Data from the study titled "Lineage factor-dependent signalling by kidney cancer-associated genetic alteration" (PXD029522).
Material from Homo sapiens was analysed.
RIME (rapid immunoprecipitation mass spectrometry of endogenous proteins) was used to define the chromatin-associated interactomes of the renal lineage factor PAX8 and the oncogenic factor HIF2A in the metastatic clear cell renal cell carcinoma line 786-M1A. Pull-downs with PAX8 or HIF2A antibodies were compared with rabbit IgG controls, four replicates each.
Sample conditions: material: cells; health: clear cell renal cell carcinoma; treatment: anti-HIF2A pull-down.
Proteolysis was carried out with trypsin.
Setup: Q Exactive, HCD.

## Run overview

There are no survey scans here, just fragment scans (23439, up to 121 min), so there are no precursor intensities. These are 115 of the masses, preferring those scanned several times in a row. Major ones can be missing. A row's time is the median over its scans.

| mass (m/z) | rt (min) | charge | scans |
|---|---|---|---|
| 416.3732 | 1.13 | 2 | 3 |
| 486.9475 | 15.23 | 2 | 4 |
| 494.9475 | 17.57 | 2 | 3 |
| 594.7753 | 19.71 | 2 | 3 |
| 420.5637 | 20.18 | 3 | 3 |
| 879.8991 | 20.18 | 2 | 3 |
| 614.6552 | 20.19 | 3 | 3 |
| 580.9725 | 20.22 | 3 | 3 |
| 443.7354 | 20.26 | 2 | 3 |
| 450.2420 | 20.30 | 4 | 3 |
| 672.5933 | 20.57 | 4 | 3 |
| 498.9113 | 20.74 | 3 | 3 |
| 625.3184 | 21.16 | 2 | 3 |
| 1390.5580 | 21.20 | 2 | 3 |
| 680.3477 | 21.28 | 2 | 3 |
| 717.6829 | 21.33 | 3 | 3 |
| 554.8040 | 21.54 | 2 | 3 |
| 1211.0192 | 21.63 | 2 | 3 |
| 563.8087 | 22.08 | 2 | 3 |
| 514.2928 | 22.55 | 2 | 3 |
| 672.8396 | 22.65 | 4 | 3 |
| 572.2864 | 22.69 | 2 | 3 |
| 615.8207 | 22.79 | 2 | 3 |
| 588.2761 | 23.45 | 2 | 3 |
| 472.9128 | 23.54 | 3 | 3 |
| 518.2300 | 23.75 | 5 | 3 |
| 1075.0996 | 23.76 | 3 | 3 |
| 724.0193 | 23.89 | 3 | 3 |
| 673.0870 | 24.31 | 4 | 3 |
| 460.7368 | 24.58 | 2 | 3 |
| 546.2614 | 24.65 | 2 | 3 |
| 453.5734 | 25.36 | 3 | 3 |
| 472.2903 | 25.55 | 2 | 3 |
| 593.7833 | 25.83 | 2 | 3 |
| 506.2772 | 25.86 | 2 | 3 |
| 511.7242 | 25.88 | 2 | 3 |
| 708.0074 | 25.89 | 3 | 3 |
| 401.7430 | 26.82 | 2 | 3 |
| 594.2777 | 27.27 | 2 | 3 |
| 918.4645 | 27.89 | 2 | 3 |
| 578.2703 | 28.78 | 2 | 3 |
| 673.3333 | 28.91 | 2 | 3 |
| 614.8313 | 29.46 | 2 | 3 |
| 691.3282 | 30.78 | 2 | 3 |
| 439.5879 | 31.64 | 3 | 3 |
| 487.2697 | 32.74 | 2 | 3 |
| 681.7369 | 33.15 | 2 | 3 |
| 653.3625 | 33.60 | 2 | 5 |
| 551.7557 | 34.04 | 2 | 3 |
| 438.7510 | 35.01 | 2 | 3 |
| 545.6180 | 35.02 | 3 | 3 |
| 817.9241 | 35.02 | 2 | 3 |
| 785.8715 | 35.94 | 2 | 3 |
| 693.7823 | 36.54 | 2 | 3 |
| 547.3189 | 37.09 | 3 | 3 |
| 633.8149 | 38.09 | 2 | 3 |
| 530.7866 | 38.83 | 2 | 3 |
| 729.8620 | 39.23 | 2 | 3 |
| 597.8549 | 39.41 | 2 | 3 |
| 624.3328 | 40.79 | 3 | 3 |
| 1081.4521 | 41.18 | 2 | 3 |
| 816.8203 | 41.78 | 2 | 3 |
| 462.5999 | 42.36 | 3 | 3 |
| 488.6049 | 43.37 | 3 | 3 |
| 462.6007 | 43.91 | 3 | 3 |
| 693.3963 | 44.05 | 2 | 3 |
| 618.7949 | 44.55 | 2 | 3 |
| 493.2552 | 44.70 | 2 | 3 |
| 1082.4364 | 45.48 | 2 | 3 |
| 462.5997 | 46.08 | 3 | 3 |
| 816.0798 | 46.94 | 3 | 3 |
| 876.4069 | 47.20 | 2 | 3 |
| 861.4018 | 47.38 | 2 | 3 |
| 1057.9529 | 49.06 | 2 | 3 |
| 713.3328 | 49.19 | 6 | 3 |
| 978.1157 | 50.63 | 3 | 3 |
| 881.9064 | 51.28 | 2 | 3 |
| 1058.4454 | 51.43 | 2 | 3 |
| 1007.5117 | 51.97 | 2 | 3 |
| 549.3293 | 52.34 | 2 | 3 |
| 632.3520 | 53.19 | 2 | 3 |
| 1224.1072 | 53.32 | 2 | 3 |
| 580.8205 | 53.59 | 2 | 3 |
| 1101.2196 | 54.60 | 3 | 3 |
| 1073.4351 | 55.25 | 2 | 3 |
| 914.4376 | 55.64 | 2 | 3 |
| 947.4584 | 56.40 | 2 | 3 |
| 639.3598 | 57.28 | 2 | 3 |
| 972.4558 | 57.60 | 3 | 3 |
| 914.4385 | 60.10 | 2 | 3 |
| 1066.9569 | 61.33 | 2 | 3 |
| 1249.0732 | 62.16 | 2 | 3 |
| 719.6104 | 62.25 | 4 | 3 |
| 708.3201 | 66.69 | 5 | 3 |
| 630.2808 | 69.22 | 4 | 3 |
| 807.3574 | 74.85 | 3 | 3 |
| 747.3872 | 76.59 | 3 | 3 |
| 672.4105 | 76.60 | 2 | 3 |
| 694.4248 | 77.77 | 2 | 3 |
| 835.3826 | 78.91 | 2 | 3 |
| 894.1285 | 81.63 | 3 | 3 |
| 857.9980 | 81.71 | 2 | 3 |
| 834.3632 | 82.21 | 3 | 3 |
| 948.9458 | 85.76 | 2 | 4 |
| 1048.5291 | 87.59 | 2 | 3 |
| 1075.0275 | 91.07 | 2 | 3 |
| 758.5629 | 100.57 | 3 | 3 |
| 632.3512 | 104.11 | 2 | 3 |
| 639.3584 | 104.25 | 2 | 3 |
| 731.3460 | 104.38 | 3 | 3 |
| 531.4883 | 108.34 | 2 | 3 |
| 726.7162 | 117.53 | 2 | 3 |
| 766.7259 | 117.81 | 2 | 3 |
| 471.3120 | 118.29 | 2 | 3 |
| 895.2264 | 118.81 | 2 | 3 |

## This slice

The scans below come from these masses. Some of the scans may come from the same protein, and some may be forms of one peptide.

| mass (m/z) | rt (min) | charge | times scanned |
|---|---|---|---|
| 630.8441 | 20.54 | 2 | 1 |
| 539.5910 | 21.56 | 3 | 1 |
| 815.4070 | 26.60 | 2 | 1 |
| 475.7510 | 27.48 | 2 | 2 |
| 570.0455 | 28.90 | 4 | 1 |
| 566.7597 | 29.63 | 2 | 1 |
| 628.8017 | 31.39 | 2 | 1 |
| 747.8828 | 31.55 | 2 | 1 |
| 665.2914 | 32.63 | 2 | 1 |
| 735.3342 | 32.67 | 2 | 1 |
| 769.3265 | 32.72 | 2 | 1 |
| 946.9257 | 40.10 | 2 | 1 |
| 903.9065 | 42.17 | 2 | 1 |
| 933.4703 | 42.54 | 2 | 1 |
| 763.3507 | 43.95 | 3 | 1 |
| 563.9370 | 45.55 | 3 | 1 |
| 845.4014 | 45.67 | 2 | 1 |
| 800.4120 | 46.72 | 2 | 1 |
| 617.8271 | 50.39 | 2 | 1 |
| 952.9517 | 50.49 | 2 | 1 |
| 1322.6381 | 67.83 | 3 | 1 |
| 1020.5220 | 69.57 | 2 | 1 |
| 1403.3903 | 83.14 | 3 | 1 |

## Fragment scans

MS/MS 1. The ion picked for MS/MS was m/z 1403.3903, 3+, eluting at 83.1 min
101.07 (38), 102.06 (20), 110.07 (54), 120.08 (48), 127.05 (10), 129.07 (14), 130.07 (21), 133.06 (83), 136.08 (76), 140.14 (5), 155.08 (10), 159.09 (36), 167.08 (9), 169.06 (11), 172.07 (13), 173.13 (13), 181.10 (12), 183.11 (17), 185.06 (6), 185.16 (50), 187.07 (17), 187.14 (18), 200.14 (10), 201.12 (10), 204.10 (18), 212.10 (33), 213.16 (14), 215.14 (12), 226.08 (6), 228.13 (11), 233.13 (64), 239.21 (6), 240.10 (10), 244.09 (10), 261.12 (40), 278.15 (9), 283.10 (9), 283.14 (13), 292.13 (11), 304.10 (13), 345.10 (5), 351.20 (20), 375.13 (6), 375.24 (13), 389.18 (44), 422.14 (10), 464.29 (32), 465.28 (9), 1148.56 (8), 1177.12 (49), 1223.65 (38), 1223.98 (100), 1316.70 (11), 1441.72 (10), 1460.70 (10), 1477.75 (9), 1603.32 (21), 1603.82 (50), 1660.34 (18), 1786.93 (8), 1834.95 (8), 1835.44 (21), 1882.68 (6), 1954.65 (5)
Match: MGDAYPPGVLPGVASVLN[Deamidated]DPELSEVIRPTPTGIPEFDLSR selected as M+1, low, 50%; or MGDAYPPGVLPGVASVLNDPELSEVIRPTPTGIPEFDLSR selected as M+2, very low, 10%
Either deamidation, or the instrument picked a heavier isotope.
Source protein: B-cell CLL/lymphoma 9-like protein (BCL9L, Q86UU0), if the peptide is right
Ions assigned for the leading candidate: 136.08 is imm(Y); 1603.82 is y30²⁺; 1177.12 is y21²⁺; 120.08 is imm(F); 464.29 is internal PPGVL; 1835.44 is y35²⁺; 102.06 is imm(E); 351.20 is internal PPGV; 304.10 is b3; 375.24 is y3; 228.13 is internal GVA; 244.09 is internal GDA; 1441.72 is y26²⁺; 1786.93 is y34²⁺; 375.13 is b4

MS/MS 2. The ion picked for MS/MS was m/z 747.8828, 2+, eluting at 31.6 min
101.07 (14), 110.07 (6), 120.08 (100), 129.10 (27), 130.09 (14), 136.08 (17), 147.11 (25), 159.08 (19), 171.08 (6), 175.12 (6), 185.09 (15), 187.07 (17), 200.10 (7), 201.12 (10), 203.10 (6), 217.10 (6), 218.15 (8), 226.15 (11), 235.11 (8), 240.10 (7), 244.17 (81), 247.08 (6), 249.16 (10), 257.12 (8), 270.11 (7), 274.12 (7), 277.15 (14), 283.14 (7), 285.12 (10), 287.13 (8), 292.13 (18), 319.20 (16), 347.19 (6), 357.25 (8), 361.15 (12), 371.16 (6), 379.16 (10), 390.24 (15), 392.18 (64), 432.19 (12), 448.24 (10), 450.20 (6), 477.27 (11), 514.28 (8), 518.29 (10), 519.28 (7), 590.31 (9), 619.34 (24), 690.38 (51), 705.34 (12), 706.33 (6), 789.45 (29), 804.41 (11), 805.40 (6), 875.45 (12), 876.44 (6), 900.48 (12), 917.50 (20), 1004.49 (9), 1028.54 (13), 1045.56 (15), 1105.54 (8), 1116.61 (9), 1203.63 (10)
Match: SGFSAQQVATQATAK, high, 99%
Source protein: Aryl hydrocarbon receptor nuclear translocator (ARNT, P27540)
Ions assigned: 120.08 is imm(F); 690.38 is y7; 789.45 is y8; 129.10 is y1-H2O; 147.11 is y1; 619.34 is y6; 917.50 is y9; 159.08 is internal SA; 292.13 is b3; 319.20 is y3; 390.24 is y4; 1045.56 is y10; 101.07 is imm(Q); 130.09 is y1-NH3; 1028.54 is y10-NH3; 432.19 is b5-H2O; 900.48 is y9-NH3; 361.15 is b4-H2O; 1203.63 is y12; 518.29 is y5; 379.16 is b4; 201.12 is y2-NH3; 1116.61 is y11; 218.15 is y2; 235.11 is internal FS; 257.12 is internal QQ; 1105.54 is b11; 514.28 is y10-H2O²⁺; 287.13 is internal SAQ; 274.12 is b3-H2O; 200.10 is internal AQ; 217.10 is internal FS-H2O; 450.20 is b5

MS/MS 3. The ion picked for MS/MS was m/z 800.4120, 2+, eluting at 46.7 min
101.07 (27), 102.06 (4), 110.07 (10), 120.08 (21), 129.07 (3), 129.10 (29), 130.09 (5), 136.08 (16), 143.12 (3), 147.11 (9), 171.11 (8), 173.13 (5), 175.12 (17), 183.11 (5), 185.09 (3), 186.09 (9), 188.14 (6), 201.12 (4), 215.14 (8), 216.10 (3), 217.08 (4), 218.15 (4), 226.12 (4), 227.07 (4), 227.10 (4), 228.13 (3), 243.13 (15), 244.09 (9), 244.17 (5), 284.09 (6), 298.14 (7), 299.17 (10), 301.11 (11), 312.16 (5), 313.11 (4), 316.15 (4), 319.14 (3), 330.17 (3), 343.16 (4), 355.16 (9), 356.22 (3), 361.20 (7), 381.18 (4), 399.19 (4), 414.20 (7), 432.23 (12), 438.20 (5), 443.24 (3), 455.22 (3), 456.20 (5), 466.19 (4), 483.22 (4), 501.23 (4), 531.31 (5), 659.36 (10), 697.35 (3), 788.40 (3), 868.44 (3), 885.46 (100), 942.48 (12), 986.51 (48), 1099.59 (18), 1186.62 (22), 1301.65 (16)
Match: LGQDSLTPEQVAWR, high, 99%
Source protein: B-cell CLL/lymphoma 9-like protein (BCL9L, Q86UU0)
Ions assigned: 885.46 is y7; 986.51 is y8; 101.07 is imm(Q); 1186.62 is y10; 1099.59 is y9; 175.12 is y1; 1301.65 is y11; 432.23 is y3; 301.11 is internal GQD; 299.17 is b3; 659.36 is y5; 355.16 is internal PEQ; 244.09 is internal QD; 186.09 is internal GQ; 171.11 is b2; 215.14 is internal LT; 414.20 is b4; 361.20 is y2; 298.14 is internal DSL-H2O; 531.31 is y4; 173.13 is internal SL-CO; 183.11 is internal SL-H2O; 501.23 is b5; 201.12 is internal SL; 102.06 is imm(E); 483.22 is b5-H2O; 316.15 is internal DSL; 227.10 is internal PE; 216.10 is internal QD-CO; 143.12 is a2; 868.44 is y7-NH3; 228.13 is internal QV; 788.40 is y6; 697.35 is b7-H2O

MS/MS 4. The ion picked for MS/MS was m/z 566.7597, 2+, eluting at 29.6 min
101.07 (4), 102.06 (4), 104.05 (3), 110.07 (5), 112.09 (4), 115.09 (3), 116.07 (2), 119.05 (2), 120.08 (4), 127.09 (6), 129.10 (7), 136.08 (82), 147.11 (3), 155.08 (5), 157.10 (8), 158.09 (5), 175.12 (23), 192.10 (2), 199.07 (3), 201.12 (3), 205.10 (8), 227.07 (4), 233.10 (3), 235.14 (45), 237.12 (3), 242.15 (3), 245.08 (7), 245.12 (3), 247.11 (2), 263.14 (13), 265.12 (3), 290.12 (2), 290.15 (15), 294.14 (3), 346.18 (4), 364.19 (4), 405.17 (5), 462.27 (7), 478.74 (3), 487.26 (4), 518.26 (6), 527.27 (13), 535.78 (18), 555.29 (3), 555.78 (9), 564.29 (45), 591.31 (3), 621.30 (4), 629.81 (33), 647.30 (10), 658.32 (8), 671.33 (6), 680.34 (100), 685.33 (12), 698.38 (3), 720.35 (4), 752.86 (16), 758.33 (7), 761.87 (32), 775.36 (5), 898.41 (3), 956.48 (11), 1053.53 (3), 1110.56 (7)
Match: EDLQELN[Deamidated]DR, fairly high, 90%
Source protein: Prelamin-A/C (LMNA, P02545)
Ions assigned: 175.12 is y1; 290.15 is y2; 647.30 is y5; 245.08 is b2; 758.33 is y6-NH3; 518.26 is y4; 158.09 is y1-NH3; 775.36 is y6; 405.17 is y3; 227.07 is b2-H2O; 112.09 is imm(R-NH3); 102.06 is a1; 101.07 is imm(Q)

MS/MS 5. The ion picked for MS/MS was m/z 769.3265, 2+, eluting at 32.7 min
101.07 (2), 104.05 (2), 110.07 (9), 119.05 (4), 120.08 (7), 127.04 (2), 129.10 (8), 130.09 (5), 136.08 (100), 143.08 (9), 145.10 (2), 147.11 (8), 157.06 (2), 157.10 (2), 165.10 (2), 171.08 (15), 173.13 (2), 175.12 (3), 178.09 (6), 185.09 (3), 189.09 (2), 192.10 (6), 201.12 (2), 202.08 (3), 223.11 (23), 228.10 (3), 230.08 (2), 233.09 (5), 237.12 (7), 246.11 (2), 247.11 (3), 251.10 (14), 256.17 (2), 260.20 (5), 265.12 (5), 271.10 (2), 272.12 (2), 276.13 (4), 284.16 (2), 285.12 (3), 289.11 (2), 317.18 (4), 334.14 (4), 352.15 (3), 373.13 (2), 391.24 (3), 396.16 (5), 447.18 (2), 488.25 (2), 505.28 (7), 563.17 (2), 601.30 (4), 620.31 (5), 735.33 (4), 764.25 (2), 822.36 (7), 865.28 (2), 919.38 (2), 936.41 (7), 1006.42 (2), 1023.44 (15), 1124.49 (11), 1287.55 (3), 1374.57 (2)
Match: YSYTSNSDDNMLK, high, 99%
Source protein: BTB/POZ domain-containing adapter for CUL3-mediated RhoA degradation protein 3 (KCTD10, Q9H3F6)
Ions assigned: 136.08 is imm(Y); 223.11 is a2; 1023.44 is y9; 171.08 is internal TS-H2O; 251.10 is b2; 1124.49 is y10; 129.10 is y1-H2O; 147.11 is y1; 822.36 is y7; 936.41 is y8; 505.28 is y4; 237.12 is internal YT-CO; 265.12 is internal YT; 620.31 is y5; 396.16 is b3-H2O; 130.09 is y1-NH3; 233.09 is b2-H2O; 260.20 is y2; 334.14 is internal SYT-H2O; 735.33 is y6; 1287.55 is y11; 202.08 is internal SN; 391.24 is y3; 247.11 is internal YT-H2O; 352.15 is internal SYT; 919.38 is y8-NH3; 1006.42 is y9-NH3; 230.08 is internal DN; 289.11 is internal SNS; 488.25 is y4-NH3; 104.05 is imm(M); 189.09 is internal TS; 271.10 is internal SNS-H2O

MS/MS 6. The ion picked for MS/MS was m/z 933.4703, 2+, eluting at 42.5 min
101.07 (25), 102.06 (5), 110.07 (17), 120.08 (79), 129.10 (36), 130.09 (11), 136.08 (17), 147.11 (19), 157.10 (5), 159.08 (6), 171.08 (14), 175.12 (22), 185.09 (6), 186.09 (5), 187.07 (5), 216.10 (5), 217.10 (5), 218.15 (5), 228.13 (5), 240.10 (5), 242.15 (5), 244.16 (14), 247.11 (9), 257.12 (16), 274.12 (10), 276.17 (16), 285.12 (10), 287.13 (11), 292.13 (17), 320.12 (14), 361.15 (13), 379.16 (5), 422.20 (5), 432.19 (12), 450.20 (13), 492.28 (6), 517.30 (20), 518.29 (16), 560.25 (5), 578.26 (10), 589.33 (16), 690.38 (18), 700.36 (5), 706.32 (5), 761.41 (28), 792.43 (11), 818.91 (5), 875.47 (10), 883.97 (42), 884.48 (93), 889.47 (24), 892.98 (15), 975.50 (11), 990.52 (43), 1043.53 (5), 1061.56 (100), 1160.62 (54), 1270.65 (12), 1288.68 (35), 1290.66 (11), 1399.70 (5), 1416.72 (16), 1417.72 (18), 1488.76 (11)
Relative to scan 2, this peptide measures about 371.17 Da heavier. The peaks in common include that scan's b3, b4 and b5. Shifted by that mass: that scan's y1 to 518.29 (y3 here), y2 to 589.33 (y4 here), y3 to 690.38 (y5 here), y4 to 761.41 (y6 here), y5 to 889.47 (y7 here).
Match: SGFSAQQVATQATAK[Glutaryl]TR, fairly high, 90%
Source protein: Aryl hydrocarbon receptor nuclear translocator (ARNT, P27540)
Ions assigned: 1061.56 is y9; 120.08 is imm(F); 1160.62 is y10; 990.52 is y8; 1288.68 is y11; 761.41 is y6; 101.07 is imm(Q); 889.47 is y7; 175.12 is y1; 690.38 is y5; 292.13 is b3; 518.29 is y3; 276.17 is y2; 589.33 is y4; 257.12 is internal QQ; 450.20 is b5; 361.15 is b4-H2O; 432.19 is b5-H2O; 287.13 is internal SAQ; 578.26 is b6; 274.12 is b3-H2O; 159.08 is internal SA; 379.16 is b4; 422.20 is a5; 1399.70 is y12-NH3; 228.13 is internal QV; 700.36 is y12-NH3²⁺; 706.32 is b7

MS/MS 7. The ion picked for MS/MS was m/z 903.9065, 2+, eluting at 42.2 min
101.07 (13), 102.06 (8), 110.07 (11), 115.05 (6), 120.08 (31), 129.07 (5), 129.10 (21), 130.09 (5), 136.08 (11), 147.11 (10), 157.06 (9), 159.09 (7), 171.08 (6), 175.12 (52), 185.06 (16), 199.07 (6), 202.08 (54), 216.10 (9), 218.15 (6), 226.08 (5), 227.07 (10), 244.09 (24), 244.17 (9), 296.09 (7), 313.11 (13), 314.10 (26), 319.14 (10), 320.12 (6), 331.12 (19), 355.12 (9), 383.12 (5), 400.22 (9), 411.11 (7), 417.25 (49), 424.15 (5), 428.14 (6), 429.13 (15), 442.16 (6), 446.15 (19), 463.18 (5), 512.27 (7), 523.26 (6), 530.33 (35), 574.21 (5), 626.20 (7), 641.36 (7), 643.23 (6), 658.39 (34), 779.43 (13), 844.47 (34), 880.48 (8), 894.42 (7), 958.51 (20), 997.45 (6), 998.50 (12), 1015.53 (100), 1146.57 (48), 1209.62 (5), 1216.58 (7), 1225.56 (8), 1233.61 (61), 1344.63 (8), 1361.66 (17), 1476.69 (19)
Match: SNEDQSMGNWQIK[Glutaryl]R, fairly high, 90%
Source protein: Prelamin-A/C (LMNA, P02545)
Ions assigned: 1015.53 is y7; 1233.61 is y9; 202.08 is b2; 175.12 is y1; 417.25 is y2; 1146.57 is y8; 530.33 is y3; 844.47 is y5; 658.39 is y4; 314.10 is b3-NH3; 244.09 is internal NE; 958.51 is y6; 331.12 is b3; 446.15 is b4; 1476.69 is y11; 1361.66 is y10; 185.06 is b2-NH3; 429.13 is b4-NH3; 313.11 is b3-H2O; 101.07 is imm(Q); 998.50 is y7-NH3; 400.22 is y2-NH3; 216.10 is internal QS; 1344.63 is y10-NH3; 102.06 is imm(E); 159.09 is imm(W); 1216.58 is y9-NH3; 641.36 is y4-NH3; 643.23 is b6-H2O; 428.14 is b4-H2O; 226.08 is internal NE-H2O; 574.21 is b5

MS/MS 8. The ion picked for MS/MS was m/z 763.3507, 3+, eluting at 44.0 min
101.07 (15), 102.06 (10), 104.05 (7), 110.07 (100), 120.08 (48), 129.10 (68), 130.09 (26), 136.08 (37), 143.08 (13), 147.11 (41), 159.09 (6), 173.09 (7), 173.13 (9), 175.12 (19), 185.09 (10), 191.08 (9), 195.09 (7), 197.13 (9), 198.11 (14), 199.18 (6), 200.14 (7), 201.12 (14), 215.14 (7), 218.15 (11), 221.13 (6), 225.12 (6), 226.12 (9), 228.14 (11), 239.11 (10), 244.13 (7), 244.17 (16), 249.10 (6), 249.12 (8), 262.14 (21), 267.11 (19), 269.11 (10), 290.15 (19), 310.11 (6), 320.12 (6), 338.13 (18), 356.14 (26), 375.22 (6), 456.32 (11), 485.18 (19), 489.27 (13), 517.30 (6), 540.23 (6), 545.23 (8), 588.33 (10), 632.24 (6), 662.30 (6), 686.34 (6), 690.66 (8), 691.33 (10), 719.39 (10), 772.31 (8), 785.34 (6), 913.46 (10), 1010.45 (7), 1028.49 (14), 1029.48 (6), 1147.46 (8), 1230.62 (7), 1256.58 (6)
Match: SMHEFSAK[Glutaryl]DIDGHMVNLDK, fairly high, 90%
Source protein: Phospholipid hydroperoxide glutathione peroxidase GPX4 (GPX4, P36969)
Ions assigned: 110.07 is imm(H); 129.10 is y1-H2O; 120.08 is imm(F); 147.11 is y1; 130.09 is y1-NH3; 356.14 is b3; 262.14 is y2; 485.18 is b4; 267.11 is internal HE; 338.13 is b3-H2O; 1028.49 is y9; 489.27 is y4; 228.14 is internal NL; 588.33 is y5; 913.46 is y8; 102.06 is imm(E); 239.11 is internal HE-CO; 719.39 is y6; 191.08 is a2; 1147.46 is b9; 690.66 is y17³⁺; 772.31 is b7-H2O; 200.14 is internal NL-CO; 195.09 is internal GH; 104.05 is imm(M); 244.13 is y2-H2O; 1256.58 is y11; 310.11 is internal DGH; 375.22 is y3; 632.24 is b5; 785.34 is b13²⁺; 249.10 is internal HE-H2O

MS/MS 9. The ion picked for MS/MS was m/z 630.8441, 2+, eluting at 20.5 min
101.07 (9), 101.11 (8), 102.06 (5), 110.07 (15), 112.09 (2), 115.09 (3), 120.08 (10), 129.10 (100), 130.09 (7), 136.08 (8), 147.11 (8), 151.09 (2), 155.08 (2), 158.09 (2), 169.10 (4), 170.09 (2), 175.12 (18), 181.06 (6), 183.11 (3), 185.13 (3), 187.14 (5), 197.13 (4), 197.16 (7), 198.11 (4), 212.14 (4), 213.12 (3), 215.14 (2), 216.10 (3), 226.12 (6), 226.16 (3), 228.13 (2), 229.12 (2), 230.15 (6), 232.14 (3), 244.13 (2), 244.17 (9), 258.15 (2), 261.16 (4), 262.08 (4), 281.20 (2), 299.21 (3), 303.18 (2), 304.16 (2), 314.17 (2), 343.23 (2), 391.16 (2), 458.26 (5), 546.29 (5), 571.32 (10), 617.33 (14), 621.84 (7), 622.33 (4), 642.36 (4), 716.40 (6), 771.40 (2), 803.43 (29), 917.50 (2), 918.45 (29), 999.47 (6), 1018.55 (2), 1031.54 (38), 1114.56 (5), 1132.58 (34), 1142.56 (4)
Match: KTLDSVAK[Glutaryl]ER, fairly high, 90%
Source protein: Prelamin-A/C (LMNA, P02545)
Ions assigned: 1031.54 is y8; 1132.58 is y9; 803.43 is y6; 918.45 is y7; 175.12 is y1; 617.33 is y4; 101.11 is a1; 621.84 is precursor-H2O²⁺; 230.15 is b2; 716.40 is y5; 546.29 is y3; 458.26 is b4; 187.14 is internal TL-CO; 102.06 is imm(E); 622.33 is precursor-NH3²⁺; 212.14 is b2-H2O; 197.13 is internal TL-H2O; 213.12 is b2-NH3; 215.14 is internal TL; 112.09 is imm(R-NH3); 258.15 is internal SVA; 304.16 is y2; 314.17 is b6-NH3²⁺; 343.23 is b3; 229.12 is internal LD; 158.09 is y1-NH3

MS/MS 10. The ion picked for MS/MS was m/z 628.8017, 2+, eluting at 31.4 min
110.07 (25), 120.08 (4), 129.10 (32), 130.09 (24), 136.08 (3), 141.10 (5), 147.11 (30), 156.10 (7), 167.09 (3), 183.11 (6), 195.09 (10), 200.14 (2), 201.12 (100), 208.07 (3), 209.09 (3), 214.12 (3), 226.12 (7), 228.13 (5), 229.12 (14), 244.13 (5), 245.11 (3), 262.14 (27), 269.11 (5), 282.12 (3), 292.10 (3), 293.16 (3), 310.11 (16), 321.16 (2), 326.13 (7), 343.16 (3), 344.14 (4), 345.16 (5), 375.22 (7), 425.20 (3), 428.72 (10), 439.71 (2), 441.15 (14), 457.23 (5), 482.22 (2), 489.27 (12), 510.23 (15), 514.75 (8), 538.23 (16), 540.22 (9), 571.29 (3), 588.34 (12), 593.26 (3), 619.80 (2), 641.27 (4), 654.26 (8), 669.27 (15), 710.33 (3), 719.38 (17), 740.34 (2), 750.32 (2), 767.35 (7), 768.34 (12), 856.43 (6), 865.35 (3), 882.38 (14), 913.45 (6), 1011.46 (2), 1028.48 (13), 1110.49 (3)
Compared with scan 8, the neutral mass is about 1031.44 Da lighter. Shared peaks include scan 8's y1, y2, y3, y4, y5, y6, y8 and y9.
Match: DIDGHMVNLDK, high, 99%
Source protein: Phospholipid hydroperoxide glutathione peroxidase GPX4 (GPX4, P36969)
Ions assigned: 201.12 is a2; 129.10 is y1-H2O; 147.11 is y1; 262.14 is y2; 110.07 is imm(H); 130.09 is y1-NH3; 719.38 is y6; 538.23 is b5; 310.11 is internal DGH; 669.27 is b6; 510.23 is a5; 229.12 is b2; 882.38 is b8; 441.15 is internal DGHM; 1028.48 is y9; 489.27 is y4; 588.34 is y5; 768.34 is b7; 428.72 is y7²⁺; 195.09 is internal GH; 514.75 is y9²⁺; 375.22 is y3; 326.13 is internal GHM; 856.43 is y7; 913.45 is y8; 345.16 is internal MVN; 244.13 is y2-H2O; 228.13 is internal NL; 457.23 is y8²⁺; 269.11 is internal HM; 344.14 is b3; 641.27 is a6; 167.09 is internal GH-CO; 245.11 is y2-NH3; 425.20 is internal GHMV; 214.12 is internal VN; 343.16 is internal NLD; 1110.49 is b10; 865.35 is b8-NH3; 200.14 is internal NL-CO; 750.32 is b7-H2O; 1011.46 is y9-NH3; 740.34 is a7; 482.22 is internal HMVN; 619.80 is precursor-H2O²⁺

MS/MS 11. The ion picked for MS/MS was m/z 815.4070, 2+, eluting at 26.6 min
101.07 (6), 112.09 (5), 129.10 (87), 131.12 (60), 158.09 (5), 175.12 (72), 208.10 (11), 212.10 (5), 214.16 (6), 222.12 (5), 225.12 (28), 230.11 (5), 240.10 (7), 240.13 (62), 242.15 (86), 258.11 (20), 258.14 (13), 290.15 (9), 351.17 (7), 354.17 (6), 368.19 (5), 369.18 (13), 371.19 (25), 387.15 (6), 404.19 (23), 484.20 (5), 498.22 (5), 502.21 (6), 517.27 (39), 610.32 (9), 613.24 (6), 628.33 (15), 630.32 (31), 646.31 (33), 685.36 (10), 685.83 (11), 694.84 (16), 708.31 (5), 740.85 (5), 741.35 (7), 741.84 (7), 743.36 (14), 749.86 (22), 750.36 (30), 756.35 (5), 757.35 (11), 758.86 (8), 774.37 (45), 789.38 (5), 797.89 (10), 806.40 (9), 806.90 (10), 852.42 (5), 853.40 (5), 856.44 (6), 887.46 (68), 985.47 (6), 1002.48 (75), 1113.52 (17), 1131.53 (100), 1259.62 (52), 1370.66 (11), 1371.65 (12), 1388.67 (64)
Match: LQEKEDLQELNDR, high, 99%
Source protein: Prelamin-A/C (LMNA, P02545)
Ions assigned: 1131.53 is y9; 242.15 is b2; 1002.48 is y8; 175.12 is y1; 887.46 is y7; 1388.67 is y11; 240.13 is internal EK-H2O; 1259.62 is y10; 774.37 is y6; 517.27 is y4; 646.31 is y5; 630.32 is y10²⁺; 750.36 is y12-NH3²⁺; 225.12 is b2-NH3; 371.19 is b3; 404.19 is y3; 749.86 is y12-H2O²⁺; 258.11 is internal QE; 694.84 is y11²⁺; 628.33 is b5; 743.36 is b6; 258.14 is internal EK; 1371.65 is y11-H2O+i; 1370.66 is y11-H2O; 685.83 is y11-H2O²⁺; 757.35 is y6-NH3; 806.90 is precursor-NH3²⁺; 290.15 is y2; 610.32 is b5-H2O; 806.40 is precursor-H2O²⁺; 758.86 is y12²⁺; 240.10 is internal QE-H2O; 354.17 is b3-NH3; 101.07 is imm(Q); 985.47 is y8-NH3; 856.44 is b7; 502.21 is internal EKED; 214.16 is a2; 230.11 is internal QE-CO; 158.09 is y1-NH3; 112.09 is imm(R-NH3)

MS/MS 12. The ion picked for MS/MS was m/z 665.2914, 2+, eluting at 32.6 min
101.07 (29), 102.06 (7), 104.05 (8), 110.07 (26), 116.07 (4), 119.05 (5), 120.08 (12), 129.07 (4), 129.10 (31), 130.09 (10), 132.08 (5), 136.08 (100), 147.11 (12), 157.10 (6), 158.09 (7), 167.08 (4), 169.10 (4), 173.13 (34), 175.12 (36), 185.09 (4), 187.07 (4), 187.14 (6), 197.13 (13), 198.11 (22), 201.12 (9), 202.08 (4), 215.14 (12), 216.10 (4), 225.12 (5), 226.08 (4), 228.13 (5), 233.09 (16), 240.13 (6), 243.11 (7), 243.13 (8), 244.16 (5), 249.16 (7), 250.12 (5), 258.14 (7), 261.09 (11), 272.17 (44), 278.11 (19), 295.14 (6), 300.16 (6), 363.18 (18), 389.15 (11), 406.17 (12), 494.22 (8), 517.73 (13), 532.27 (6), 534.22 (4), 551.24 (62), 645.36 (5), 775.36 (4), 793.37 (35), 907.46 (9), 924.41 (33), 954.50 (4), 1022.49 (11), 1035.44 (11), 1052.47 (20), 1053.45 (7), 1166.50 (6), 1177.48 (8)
Match: YNQMK[Glutaryl]GMGMR, fairly high, 90%
Source protein: SWI/SNF-related matrix-associated actin-dependent regulator of chromatin subfamily A member 4 (SMARCA4, P51532)
Ions assigned: 136.08 is imm(Y); 551.24 is y5; 175.12 is y1; 793.37 is y6; 924.41 is y7; 101.07 is imm(Q); 1052.47 is y8; 278.11 is b2; 363.18 is y3; 406.17 is b3; 1035.44 is y8-NH3; 389.15 is b3-NH3; 261.09 is b2-NH3; 494.22 is y4; 104.05 is imm(M); 158.09 is y1-NH3; 243.11 is internal NQ; 1166.50 is y9; 300.16 is internal K[Glutaryl]G; 250.12 is a2; 534.22 is y5-NH3

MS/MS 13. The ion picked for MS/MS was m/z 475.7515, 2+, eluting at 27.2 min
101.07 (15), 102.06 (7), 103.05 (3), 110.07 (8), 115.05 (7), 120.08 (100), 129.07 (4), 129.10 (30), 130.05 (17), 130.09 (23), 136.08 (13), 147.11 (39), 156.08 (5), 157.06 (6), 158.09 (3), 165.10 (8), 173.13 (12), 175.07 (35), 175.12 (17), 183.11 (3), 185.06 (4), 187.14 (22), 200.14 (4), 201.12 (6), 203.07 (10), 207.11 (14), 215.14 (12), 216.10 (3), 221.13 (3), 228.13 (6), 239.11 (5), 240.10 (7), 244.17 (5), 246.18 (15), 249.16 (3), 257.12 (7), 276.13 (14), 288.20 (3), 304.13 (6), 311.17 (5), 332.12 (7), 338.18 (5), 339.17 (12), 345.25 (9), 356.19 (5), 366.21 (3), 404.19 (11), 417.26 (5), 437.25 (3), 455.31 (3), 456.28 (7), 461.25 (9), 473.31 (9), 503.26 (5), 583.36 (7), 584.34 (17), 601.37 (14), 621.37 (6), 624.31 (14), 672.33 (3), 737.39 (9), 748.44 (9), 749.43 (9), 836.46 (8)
Match: DSFQQVVK, high, 99%
Source protein: Aryl hydrocarbon receptor nuclear translocator (ARNT, P27540)
Ions assigned: 120.08 is imm(F); 147.11 is y1; 175.07 is a2; 129.10 is y1-H2O; 130.09 is y1-NH3; 584.34 is y5-NH3; 246.18 is y2; 101.07 is imm(Q); 601.37 is y5; 276.13 is internal FQ; 404.19 is internal FQQ; 203.07 is b2; 748.44 is y6; 473.31 is y4; 345.25 is y3; 257.12 is internal QQ; 456.28 is y4-NH3; 332.12 is b3-H2O; 228.13 is internal QV; 503.26 is internal FQQV; 356.19 is internal QQV; 185.06 is b2-H2O; 200.14 is internal QV-CO; 366.21 is y6-NH3²⁺

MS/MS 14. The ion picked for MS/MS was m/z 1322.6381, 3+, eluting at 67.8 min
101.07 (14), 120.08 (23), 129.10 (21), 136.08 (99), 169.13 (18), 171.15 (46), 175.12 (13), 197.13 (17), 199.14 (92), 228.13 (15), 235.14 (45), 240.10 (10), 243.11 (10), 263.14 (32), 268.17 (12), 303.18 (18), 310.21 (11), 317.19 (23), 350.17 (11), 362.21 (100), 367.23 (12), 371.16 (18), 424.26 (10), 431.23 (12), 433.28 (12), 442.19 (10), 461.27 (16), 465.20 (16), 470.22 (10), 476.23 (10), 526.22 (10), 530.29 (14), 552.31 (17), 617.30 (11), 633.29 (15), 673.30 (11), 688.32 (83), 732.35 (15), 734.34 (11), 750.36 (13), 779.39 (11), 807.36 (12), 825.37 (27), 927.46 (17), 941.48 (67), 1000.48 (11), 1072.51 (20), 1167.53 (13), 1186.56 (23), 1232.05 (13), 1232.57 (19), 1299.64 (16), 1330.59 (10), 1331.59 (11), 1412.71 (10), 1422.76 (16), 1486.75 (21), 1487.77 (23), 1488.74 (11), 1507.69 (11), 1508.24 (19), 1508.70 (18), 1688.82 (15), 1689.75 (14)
Match: VVYVSDSVTPVLNQPQSEWFGSTLYDQVHPDDVDK selected as M+2, fairly high, 85%
Source protein: Aryl hydrocarbon receptor nuclear translocator (ARNT, P27540)
Ions assigned: 362.21 is b3; 136.08 is imm(Y); 199.14 is b2; 688.32 is y6; 171.15 is a2; 235.14 is internal VY-CO; 263.14 is internal VY; 825.37 is y7; 120.08 is imm(F); 129.10 is y1-H2O; 169.13 is internal PV-CO; 552.31 is internal PVLNQ; 197.13 is internal PV; 465.20 is internal YVSD; 461.27 is b4; 228.13 is internal LN; 732.35 is b7-H2O; 101.07 is imm(Q); 530.29 is b5-H2O; 750.36 is b7; 1232.05 is y21²⁺; 1167.53 is y10; 807.36 is y7-H2O; 433.28 is a4; 350.17 is internal YVS; 1331.59 is y11+i; 1507.69 is y26²⁺; 310.21 is internal PVL; 442.19 is internal PQSE; 424.26 is internal PVLN; 1330.59 is y11; 476.23 is y4; 243.11 is internal NQ

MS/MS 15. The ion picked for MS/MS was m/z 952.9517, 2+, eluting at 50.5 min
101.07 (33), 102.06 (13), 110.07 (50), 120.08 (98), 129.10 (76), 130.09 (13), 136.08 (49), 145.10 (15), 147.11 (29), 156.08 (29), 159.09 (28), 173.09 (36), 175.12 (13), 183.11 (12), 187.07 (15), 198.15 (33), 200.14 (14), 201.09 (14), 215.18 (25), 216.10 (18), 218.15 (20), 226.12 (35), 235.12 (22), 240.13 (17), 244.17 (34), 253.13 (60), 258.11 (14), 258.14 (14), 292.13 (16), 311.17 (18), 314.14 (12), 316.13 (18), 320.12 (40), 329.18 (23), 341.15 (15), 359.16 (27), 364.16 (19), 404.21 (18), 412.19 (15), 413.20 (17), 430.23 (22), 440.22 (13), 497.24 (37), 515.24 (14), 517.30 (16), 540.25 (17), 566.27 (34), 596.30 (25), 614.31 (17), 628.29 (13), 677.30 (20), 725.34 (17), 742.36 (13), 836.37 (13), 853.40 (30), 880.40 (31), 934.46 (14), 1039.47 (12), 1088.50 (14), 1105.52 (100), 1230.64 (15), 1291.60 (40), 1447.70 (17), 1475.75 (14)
Match: TAEGVGVWPQWQGQQPH, high, 99%
Source protein: Aryl hydrocarbon receptor nuclear translocator (ARNT, P27540)
Ions assigned: 1105.52 is y9; 253.13 is y2; 110.07 is imm(H); 1291.60 is y10; 497.24 is b6-H2O; 173.09 is b2; 566.27 is y5; 101.07 is imm(Q); 880.40 is y7; 156.08 is y1; 159.09 is imm(W); 359.16 is b4; 596.30 is b7-H2O; 235.12 is y2-H2O; 677.30 is y6-NH3; 364.16 is y3-NH3; 1447.70 is y12; 614.31 is b7; 540.25 is internal PQWQ; 341.15 is b4-H2O; 145.10 is a2; 515.24 is b6; 1088.50 is y9-NH3; 258.11 is internal AEG; 440.22 is b5-H2O; 102.06 is imm(E); 314.14 is internal QGQ

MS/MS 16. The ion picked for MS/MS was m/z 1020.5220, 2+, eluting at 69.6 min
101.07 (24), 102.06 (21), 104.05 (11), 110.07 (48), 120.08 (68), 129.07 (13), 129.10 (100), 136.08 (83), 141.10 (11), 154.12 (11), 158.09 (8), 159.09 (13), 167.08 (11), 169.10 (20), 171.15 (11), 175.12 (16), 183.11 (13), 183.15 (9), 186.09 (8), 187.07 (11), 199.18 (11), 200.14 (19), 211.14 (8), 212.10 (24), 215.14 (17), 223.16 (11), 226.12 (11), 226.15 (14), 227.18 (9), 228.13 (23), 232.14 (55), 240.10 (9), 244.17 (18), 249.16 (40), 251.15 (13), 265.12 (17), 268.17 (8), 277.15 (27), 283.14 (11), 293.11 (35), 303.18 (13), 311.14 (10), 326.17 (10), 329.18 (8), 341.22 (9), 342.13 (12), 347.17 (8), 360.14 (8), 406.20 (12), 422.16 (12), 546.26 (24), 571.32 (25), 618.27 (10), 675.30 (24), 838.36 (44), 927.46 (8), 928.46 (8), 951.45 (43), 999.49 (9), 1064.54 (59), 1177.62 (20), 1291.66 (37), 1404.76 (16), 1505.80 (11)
Match: IYEETLNILLYEAQDGR, high, 99%
Source protein: BTB/POZ domain-containing adapter for CUL3-mediated RhoA degradation protein 3 (KCTD10, Q9H3F6)
Ions assigned: 136.08 is imm(Y); 1064.54 is y9; 232.14 is y2; 838.36 is y7; 951.45 is y8; 249.16 is a2; 1291.66 is y11; 293.11 is internal YE; 277.15 is b2; 675.30 is y6; 101.07 is imm(Q); 546.26 is y5; 228.13 is internal LN; 102.06 is imm(E); 1177.62 is y10; 200.14 is internal LN-CO; 265.12 is internal YE-CO; 215.14 is internal TL; 1404.76 is y12; 175.12 is y1; 422.16 is internal YEE; 342.13 is internal EET-H2O; 406.20 is b3; 199.18 is internal IL-CO; 1505.80 is y13; 618.27 is b5-H2O; 341.22 is internal LNI; 227.18 is internal IL; 347.17 is y3; 158.09 is y1-NH3; 329.18 is internal TLN; 360.14 is internal EET

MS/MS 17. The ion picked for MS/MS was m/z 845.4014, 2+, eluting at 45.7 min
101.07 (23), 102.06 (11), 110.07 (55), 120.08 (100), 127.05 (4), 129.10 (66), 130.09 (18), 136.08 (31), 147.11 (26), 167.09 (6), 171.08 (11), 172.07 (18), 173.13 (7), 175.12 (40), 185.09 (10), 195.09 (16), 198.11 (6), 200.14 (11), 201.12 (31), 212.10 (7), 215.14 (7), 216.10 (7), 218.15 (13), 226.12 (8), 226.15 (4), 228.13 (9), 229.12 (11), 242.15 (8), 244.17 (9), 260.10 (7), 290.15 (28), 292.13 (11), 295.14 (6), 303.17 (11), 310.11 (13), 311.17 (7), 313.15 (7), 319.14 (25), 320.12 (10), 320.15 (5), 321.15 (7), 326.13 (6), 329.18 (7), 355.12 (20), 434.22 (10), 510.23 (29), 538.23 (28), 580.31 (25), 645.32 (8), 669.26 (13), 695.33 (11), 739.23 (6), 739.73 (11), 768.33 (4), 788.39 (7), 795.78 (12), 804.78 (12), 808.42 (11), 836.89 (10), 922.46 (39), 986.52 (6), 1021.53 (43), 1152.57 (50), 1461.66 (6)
Compared with scan 10, this peptide measures about 433.20 Da heavier. Recurring here: that scan's b2, b5 and b7. Moved by the same mass: that scan's y1 to 580.31 (y3 here), y2 to 695.33 (y4 here), y3 to 808.42 (y5 here), y4 to 922.46 (y6 here), y5 to 1021.53 (y7 here).
Match: DIDGHMVNLDK[Glutaryl]YR, fairly high, 90%
Source protein: Phospholipid hydroperoxide glutathione peroxidase GPX4 (GPX4, P36969)
Ions assigned: 110.07 is imm(H); 1152.57 is y8; 1021.53 is y7; 175.12 is y1; 922.46 is y6; 136.08 is imm(Y); 201.12 is a2; 510.23 is a5; 538.23 is b5; 580.31 is y3; 310.11 is internal DGH; 229.12 is b2; 808.42 is y5; 695.33 is y4; 836.89 is precursor-NH3²⁺; 645.32 is y9²⁺; 321.15 is y2-NH3; 326.13 is internal GHM; 768.33 is b7

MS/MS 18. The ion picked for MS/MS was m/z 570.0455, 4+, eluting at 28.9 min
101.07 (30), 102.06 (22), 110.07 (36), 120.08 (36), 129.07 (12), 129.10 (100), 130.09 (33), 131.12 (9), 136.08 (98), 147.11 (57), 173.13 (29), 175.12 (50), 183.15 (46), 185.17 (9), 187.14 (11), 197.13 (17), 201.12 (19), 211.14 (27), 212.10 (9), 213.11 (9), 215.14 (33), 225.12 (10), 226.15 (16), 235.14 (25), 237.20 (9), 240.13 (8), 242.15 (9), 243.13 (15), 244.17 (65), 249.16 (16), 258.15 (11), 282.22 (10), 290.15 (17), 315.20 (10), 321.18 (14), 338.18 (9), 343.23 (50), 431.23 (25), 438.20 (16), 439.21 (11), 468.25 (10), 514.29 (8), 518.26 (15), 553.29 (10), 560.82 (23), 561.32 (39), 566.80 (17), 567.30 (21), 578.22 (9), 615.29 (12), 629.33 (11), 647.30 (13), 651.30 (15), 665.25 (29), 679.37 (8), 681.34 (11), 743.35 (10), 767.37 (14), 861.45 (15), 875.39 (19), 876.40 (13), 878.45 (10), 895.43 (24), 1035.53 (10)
Match: LSHMPLPPASNPPGTVHSAPNR, fairly high, 90%
Source protein: B-cell CLL/lymphoma 9-like protein (BCL9L, Q86UU0)
Ions assigned: 175.12 is y1; 110.07 is imm(H); 173.13 is a2; 567.30 is y11²⁺+i; 201.12 is b2; 566.80 is y11²⁺; 518.26 is y10²⁺; 681.34 is y6; 1035.53 is y10; 338.18 is b3; 679.37 is b6

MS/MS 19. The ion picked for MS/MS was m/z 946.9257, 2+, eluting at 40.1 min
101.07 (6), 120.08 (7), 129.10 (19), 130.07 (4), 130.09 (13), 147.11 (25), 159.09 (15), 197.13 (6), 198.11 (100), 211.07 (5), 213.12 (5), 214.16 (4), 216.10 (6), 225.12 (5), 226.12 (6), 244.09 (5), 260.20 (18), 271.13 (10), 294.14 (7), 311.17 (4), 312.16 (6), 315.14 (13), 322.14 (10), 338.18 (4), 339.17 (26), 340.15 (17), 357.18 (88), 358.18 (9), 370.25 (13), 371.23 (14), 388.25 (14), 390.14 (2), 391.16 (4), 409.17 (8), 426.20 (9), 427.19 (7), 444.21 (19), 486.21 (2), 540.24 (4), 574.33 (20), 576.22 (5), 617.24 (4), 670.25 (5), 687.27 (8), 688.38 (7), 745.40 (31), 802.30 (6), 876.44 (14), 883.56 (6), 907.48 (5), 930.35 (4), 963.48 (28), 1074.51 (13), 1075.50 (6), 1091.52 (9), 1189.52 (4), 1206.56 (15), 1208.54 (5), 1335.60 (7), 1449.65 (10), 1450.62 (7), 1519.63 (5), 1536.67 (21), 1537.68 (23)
Match: NK[Glutaryl]SNEDQSMGNWQIK, fairly high, 90%
Source protein: Prelamin-A/C (LMNA, P02545)
Ions assigned: 357.18 is b2; 745.40 is y6; 963.48 is y8; 339.17 is b2-H2O; 147.11 is y1; 1537.68 is y13+i; 1536.67 is y13; 574.33 is y4; 444.21 is b3; 129.10 is y1-H2O; 260.20 is y2; 340.15 is b2-NH3; 1206.56 is y10; 159.09 is imm(W); 876.44 is y7; 388.25 is y3; 371.23 is y3-NH3; 130.09 is y1-NH3; 370.25 is y3-H2O; 315.14 is internal WQ; 1074.51 is y9-NH3; 1449.65 is y12; 1091.52 is y9; 426.20 is b3-H2O; 1335.60 is y11; 427.19 is b3-NH3; 688.38 is y5; 101.07 is imm(Q); 216.10 is internal QS; 244.09 is internal NE; 1189.52 is y10-NH3; 540.24 is b4-H2O; 486.21 is internal GNWQ; 390.14 is internal SMGN

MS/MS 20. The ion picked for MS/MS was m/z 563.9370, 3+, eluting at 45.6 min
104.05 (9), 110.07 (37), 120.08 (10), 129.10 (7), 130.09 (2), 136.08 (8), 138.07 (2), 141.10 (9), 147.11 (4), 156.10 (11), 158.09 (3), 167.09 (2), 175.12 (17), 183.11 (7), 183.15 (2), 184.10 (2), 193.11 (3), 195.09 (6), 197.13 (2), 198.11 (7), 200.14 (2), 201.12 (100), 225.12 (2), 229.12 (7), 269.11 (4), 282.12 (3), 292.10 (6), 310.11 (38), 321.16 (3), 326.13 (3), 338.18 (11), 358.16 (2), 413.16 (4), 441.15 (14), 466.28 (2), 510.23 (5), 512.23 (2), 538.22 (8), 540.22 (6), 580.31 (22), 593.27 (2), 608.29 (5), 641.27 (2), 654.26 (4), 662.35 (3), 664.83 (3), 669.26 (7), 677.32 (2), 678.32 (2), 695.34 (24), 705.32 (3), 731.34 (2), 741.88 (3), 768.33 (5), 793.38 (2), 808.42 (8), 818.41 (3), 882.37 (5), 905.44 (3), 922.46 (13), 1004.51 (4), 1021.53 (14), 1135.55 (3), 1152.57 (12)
Same neutral mass as scan 17, in a different charge state and at about the same time. Shared peaks include that scan's b7, y1, y3, y4, y5, y6, y7 and y8.
Match: DIDGHMVNLDK[Glutaryl]YR, fairly high, 90%
Source protein: Phospholipid hydroperoxide glutathione peroxidase GPX4 (GPX4, P36969)
Ions assigned: 201.12 is a2; 310.11 is internal DGH; 110.07 is imm(H); 695.34 is y4; 580.31 is y3; 175.12 is y1; 1021.53 is y7; 441.15 is internal DGHM; 922.46 is y6; 1152.57 is y8; 338.18 is y2; 104.05 is imm(M); 808.42 is y5; 136.08 is imm(Y); 538.22 is b5; 669.26 is b6; 229.12 is b2; 195.09 is internal GH; 882.37 is b8; 510.23 is a5; 768.33 is b7; 269.11 is internal HM; 1004.51 is y7-NH3; 158.09 is y1-NH3; 326.13 is internal GHM; 321.16 is y2-NH3; 905.44 is y6-NH3; 1135.55 is y8-NH3; 731.34 is y11²⁺; 677.32 is y4-H2O; 641.27 is a6; 167.09 is internal GH-CO; 358.16 is internal DK[Glutaryl]

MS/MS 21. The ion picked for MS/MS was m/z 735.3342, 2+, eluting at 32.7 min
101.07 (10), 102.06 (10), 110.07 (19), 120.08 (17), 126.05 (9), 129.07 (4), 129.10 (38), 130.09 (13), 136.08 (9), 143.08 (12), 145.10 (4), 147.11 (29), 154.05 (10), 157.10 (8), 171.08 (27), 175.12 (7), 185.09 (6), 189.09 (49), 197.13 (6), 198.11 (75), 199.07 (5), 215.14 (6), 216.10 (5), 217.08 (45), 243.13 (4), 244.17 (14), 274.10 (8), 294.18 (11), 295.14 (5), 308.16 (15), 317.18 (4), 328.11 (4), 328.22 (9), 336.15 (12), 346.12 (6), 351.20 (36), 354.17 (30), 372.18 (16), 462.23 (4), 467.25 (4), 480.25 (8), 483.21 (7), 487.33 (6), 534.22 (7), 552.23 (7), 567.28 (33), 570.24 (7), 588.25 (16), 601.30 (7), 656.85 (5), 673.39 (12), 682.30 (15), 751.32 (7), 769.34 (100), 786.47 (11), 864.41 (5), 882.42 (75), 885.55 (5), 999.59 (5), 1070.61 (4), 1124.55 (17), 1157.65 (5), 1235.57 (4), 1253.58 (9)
Match: SEEK[Glutaryl]ISDSEGFK, fairly high, 90%
Source protein: Splicing factor, proline- and glutamine-rich (SFPQ, P23246)
Ions assigned: 769.34 is y7; 882.42 is y8; 189.09 is a2; 217.08 is b2; 129.10 is y1-H2O; 351.20 is y3; 567.28 is y5; 354.17 is internal EK[Glutaryl]-H2O; 147.11 is y1; 120.08 is imm(F); 1124.55 is y9; 372.18 is internal EK[Glutaryl]; 588.25 is b4; 682.30 is y6; 130.09 is y1-NH3; 294.18 is y2; 102.06 is imm(E); 1253.58 is y10; 480.25 is y4; 274.10 is internal SEG; 570.24 is b4-H2O; 751.32 is y7-H2O; 346.12 is b3; 864.41 is y8-H2O; 199.07 is b2-H2O; 462.23 is y4-H2O; 328.11 is b3-H2O

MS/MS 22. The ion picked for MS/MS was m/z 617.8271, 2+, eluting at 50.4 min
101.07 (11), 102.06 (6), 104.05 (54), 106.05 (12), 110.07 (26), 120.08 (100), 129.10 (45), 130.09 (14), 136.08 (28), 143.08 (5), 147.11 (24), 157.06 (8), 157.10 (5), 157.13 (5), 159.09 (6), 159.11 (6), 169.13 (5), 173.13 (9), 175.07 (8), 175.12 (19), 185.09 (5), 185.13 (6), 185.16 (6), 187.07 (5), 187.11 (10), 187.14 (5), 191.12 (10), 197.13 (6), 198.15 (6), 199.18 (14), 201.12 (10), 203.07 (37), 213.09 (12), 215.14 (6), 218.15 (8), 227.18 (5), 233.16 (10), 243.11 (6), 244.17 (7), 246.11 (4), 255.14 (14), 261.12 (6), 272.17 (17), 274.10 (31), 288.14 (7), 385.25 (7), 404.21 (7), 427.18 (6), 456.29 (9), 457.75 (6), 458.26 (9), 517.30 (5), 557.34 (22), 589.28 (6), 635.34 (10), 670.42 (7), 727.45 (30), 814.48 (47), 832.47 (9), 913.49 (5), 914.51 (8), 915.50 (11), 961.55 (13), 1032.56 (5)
Match: SDAFSGLTALPR, high, 99%
Source protein: Fidgetin (FIGN, Q5HY92)
Ions assigned: 120.08 is imm(F); 814.48 is y8; 203.07 is b2; 274.10 is b3; 727.45 is y7; 557.34 is y5; 175.12 is y1; 272.17 is y2; 255.14 is y2-NH3; 961.55 is y9; 456.29 is y4; 175.07 is a2; 670.42 is y6; 385.25 is y3; 197.13 is internal LT-H2O; 185.13 is internal AL; 215.14 is internal LT; 187.14 is internal LT-CO; 187.07 is internal DA; 157.13 is internal AL-CO; 246.11 is a3

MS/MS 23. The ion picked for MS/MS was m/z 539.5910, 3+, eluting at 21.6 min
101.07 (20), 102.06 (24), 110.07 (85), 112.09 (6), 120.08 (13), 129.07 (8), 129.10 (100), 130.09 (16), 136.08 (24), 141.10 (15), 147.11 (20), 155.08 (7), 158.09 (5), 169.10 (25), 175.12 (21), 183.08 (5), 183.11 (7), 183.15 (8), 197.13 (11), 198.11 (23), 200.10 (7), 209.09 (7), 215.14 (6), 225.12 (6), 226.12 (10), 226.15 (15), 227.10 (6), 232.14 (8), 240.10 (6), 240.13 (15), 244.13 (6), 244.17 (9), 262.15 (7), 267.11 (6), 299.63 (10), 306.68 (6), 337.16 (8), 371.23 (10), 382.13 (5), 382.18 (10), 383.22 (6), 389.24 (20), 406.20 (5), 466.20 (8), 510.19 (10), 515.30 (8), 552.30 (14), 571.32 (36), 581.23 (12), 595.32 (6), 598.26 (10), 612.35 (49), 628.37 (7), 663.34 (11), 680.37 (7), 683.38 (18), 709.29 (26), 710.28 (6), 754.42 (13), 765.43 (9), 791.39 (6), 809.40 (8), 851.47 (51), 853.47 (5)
Match: AQHEDQVEQYK[Glutaryl]K, fairly high, 90%
Source protein: Prelamin-A/C (LMNA, P02545)
Ions assigned: 129.10 is y1-H2O; 110.07 is imm(H); 709.29 is b6; 136.08 is imm(Y); 102.06 is imm(E); 101.07 is imm(Q); 147.11 is y1; 389.24 is y2; 130.09 is y1-NH3; 552.30 is y3; 581.23 is b5; 663.34 is y4-NH3; 371.23 is y2-H2O; 510.19 is internal QHED; 809.40 is y5; 466.20 is b4; 337.16 is b3; 200.10 is b2; 680.37 is y4; 791.39 is y5-H2O; 183.08 is b2-NH3; 382.13 is internal HED

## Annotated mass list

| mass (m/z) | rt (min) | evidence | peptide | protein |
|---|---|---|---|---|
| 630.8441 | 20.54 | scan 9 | KTLDSVAK[Glutaryl]ER | LMNA |
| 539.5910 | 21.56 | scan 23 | AQHEDQVEQYK[Glutaryl]K | LMNA |
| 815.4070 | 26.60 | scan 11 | LQEKEDLQELNDR | LMNA |
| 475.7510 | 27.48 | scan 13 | DSFQQVVK | ARNT |
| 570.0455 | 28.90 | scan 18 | LSHMPLPPASNPPGTVHSAPNR | BCL9L |
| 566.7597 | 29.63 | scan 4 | EDLQELN[Deamidated]DR | LMNA |
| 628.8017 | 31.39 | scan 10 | DIDGHMVNLDK | GPX4 |
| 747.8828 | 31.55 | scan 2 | SGFSAQQVATQATAK | ARNT |
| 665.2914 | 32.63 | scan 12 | YNQMK[Glutaryl]GMGMR | SMARCA4 |
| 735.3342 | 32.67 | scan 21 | SEEK[Glutaryl]ISDSEGFK | SFPQ |
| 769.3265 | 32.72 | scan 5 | YSYTSNSDDNMLK | KCTD10 |
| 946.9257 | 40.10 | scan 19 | NK[Glutaryl]SNEDQSMGNWQIK | LMNA |
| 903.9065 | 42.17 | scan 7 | SNEDQSMGNWQIK[Glutaryl]R | LMNA |
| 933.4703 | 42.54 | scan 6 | SGFSAQQVATQATAK[Glutaryl]TR | ARNT |
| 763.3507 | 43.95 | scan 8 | SMHEFSAK[Glutaryl]DIDGHMVNLDK | GPX4 |
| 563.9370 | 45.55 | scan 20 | DIDGHMVNLDK[Glutaryl]YR | GPX4 |
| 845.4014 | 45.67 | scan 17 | DIDGHMVNLDK[Glutaryl]YR | GPX4 |
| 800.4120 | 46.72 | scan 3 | LGQDSLTPEQVAWR | BCL9L |
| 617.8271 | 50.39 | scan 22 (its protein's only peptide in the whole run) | SDAFSGLTALPR | FIGN (rests on one peptide) |
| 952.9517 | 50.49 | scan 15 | TAEGVGVWPQWQGQQPH | ARNT |
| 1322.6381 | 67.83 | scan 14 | VVYVSDSVTPVLNQPQSEWFGSTLYDQVHPDDVDK selected as M+2 | ARNT |
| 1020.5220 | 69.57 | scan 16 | IYEETLNILLYEAQDGR | KCTD10 |
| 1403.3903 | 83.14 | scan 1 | MGDAYPPGVLPGVASVLN[Deamidated]DPELSEVIRPTPTGIPEFDLSR selected as M+1 (uncertain) | BCL9L, if the peptide is right |

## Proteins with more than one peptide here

- Scans 2, 6, 13, 14 and 15: 5 peptides of Aryl hydrocarbon receptor nuclear translocator (ARNT, P27540). These scans cover residues 186-220, 410-417, 645-661 and 719-735 of its 789 residues.
- Scans 3 and 18: 2 peptides of B-cell CLL/lymphoma 9-like protein (BCL9L, Q86UU0). These scans cover residues 508-521 and 887-908 of its 1499 residues. Scan 1 may belong here too.
- Scans 4, 7, 9, 11, 19 and 23: 6 peptides of Prelamin-A/C (LMNA, P02545). These scans cover residues 29-41, 90-99, 250-261 and 456-471 of its 664 residues.
- Scans 5 and 16: 2 peptides of BTB/POZ domain-containing adapter for CUL3-mediated RhoA degradation protein 3 (KCTD10, Q9H3F6). These scans cover residues 172-184 and 249-265 of its 313 residues.
- Scans 8, 10, 17 and 20: 3 peptides of Phospholipid hydroperoxide glutathione peroxidase GPX4 (GPX4, P36969). These scans cover residues 40-60 of its 197 residues.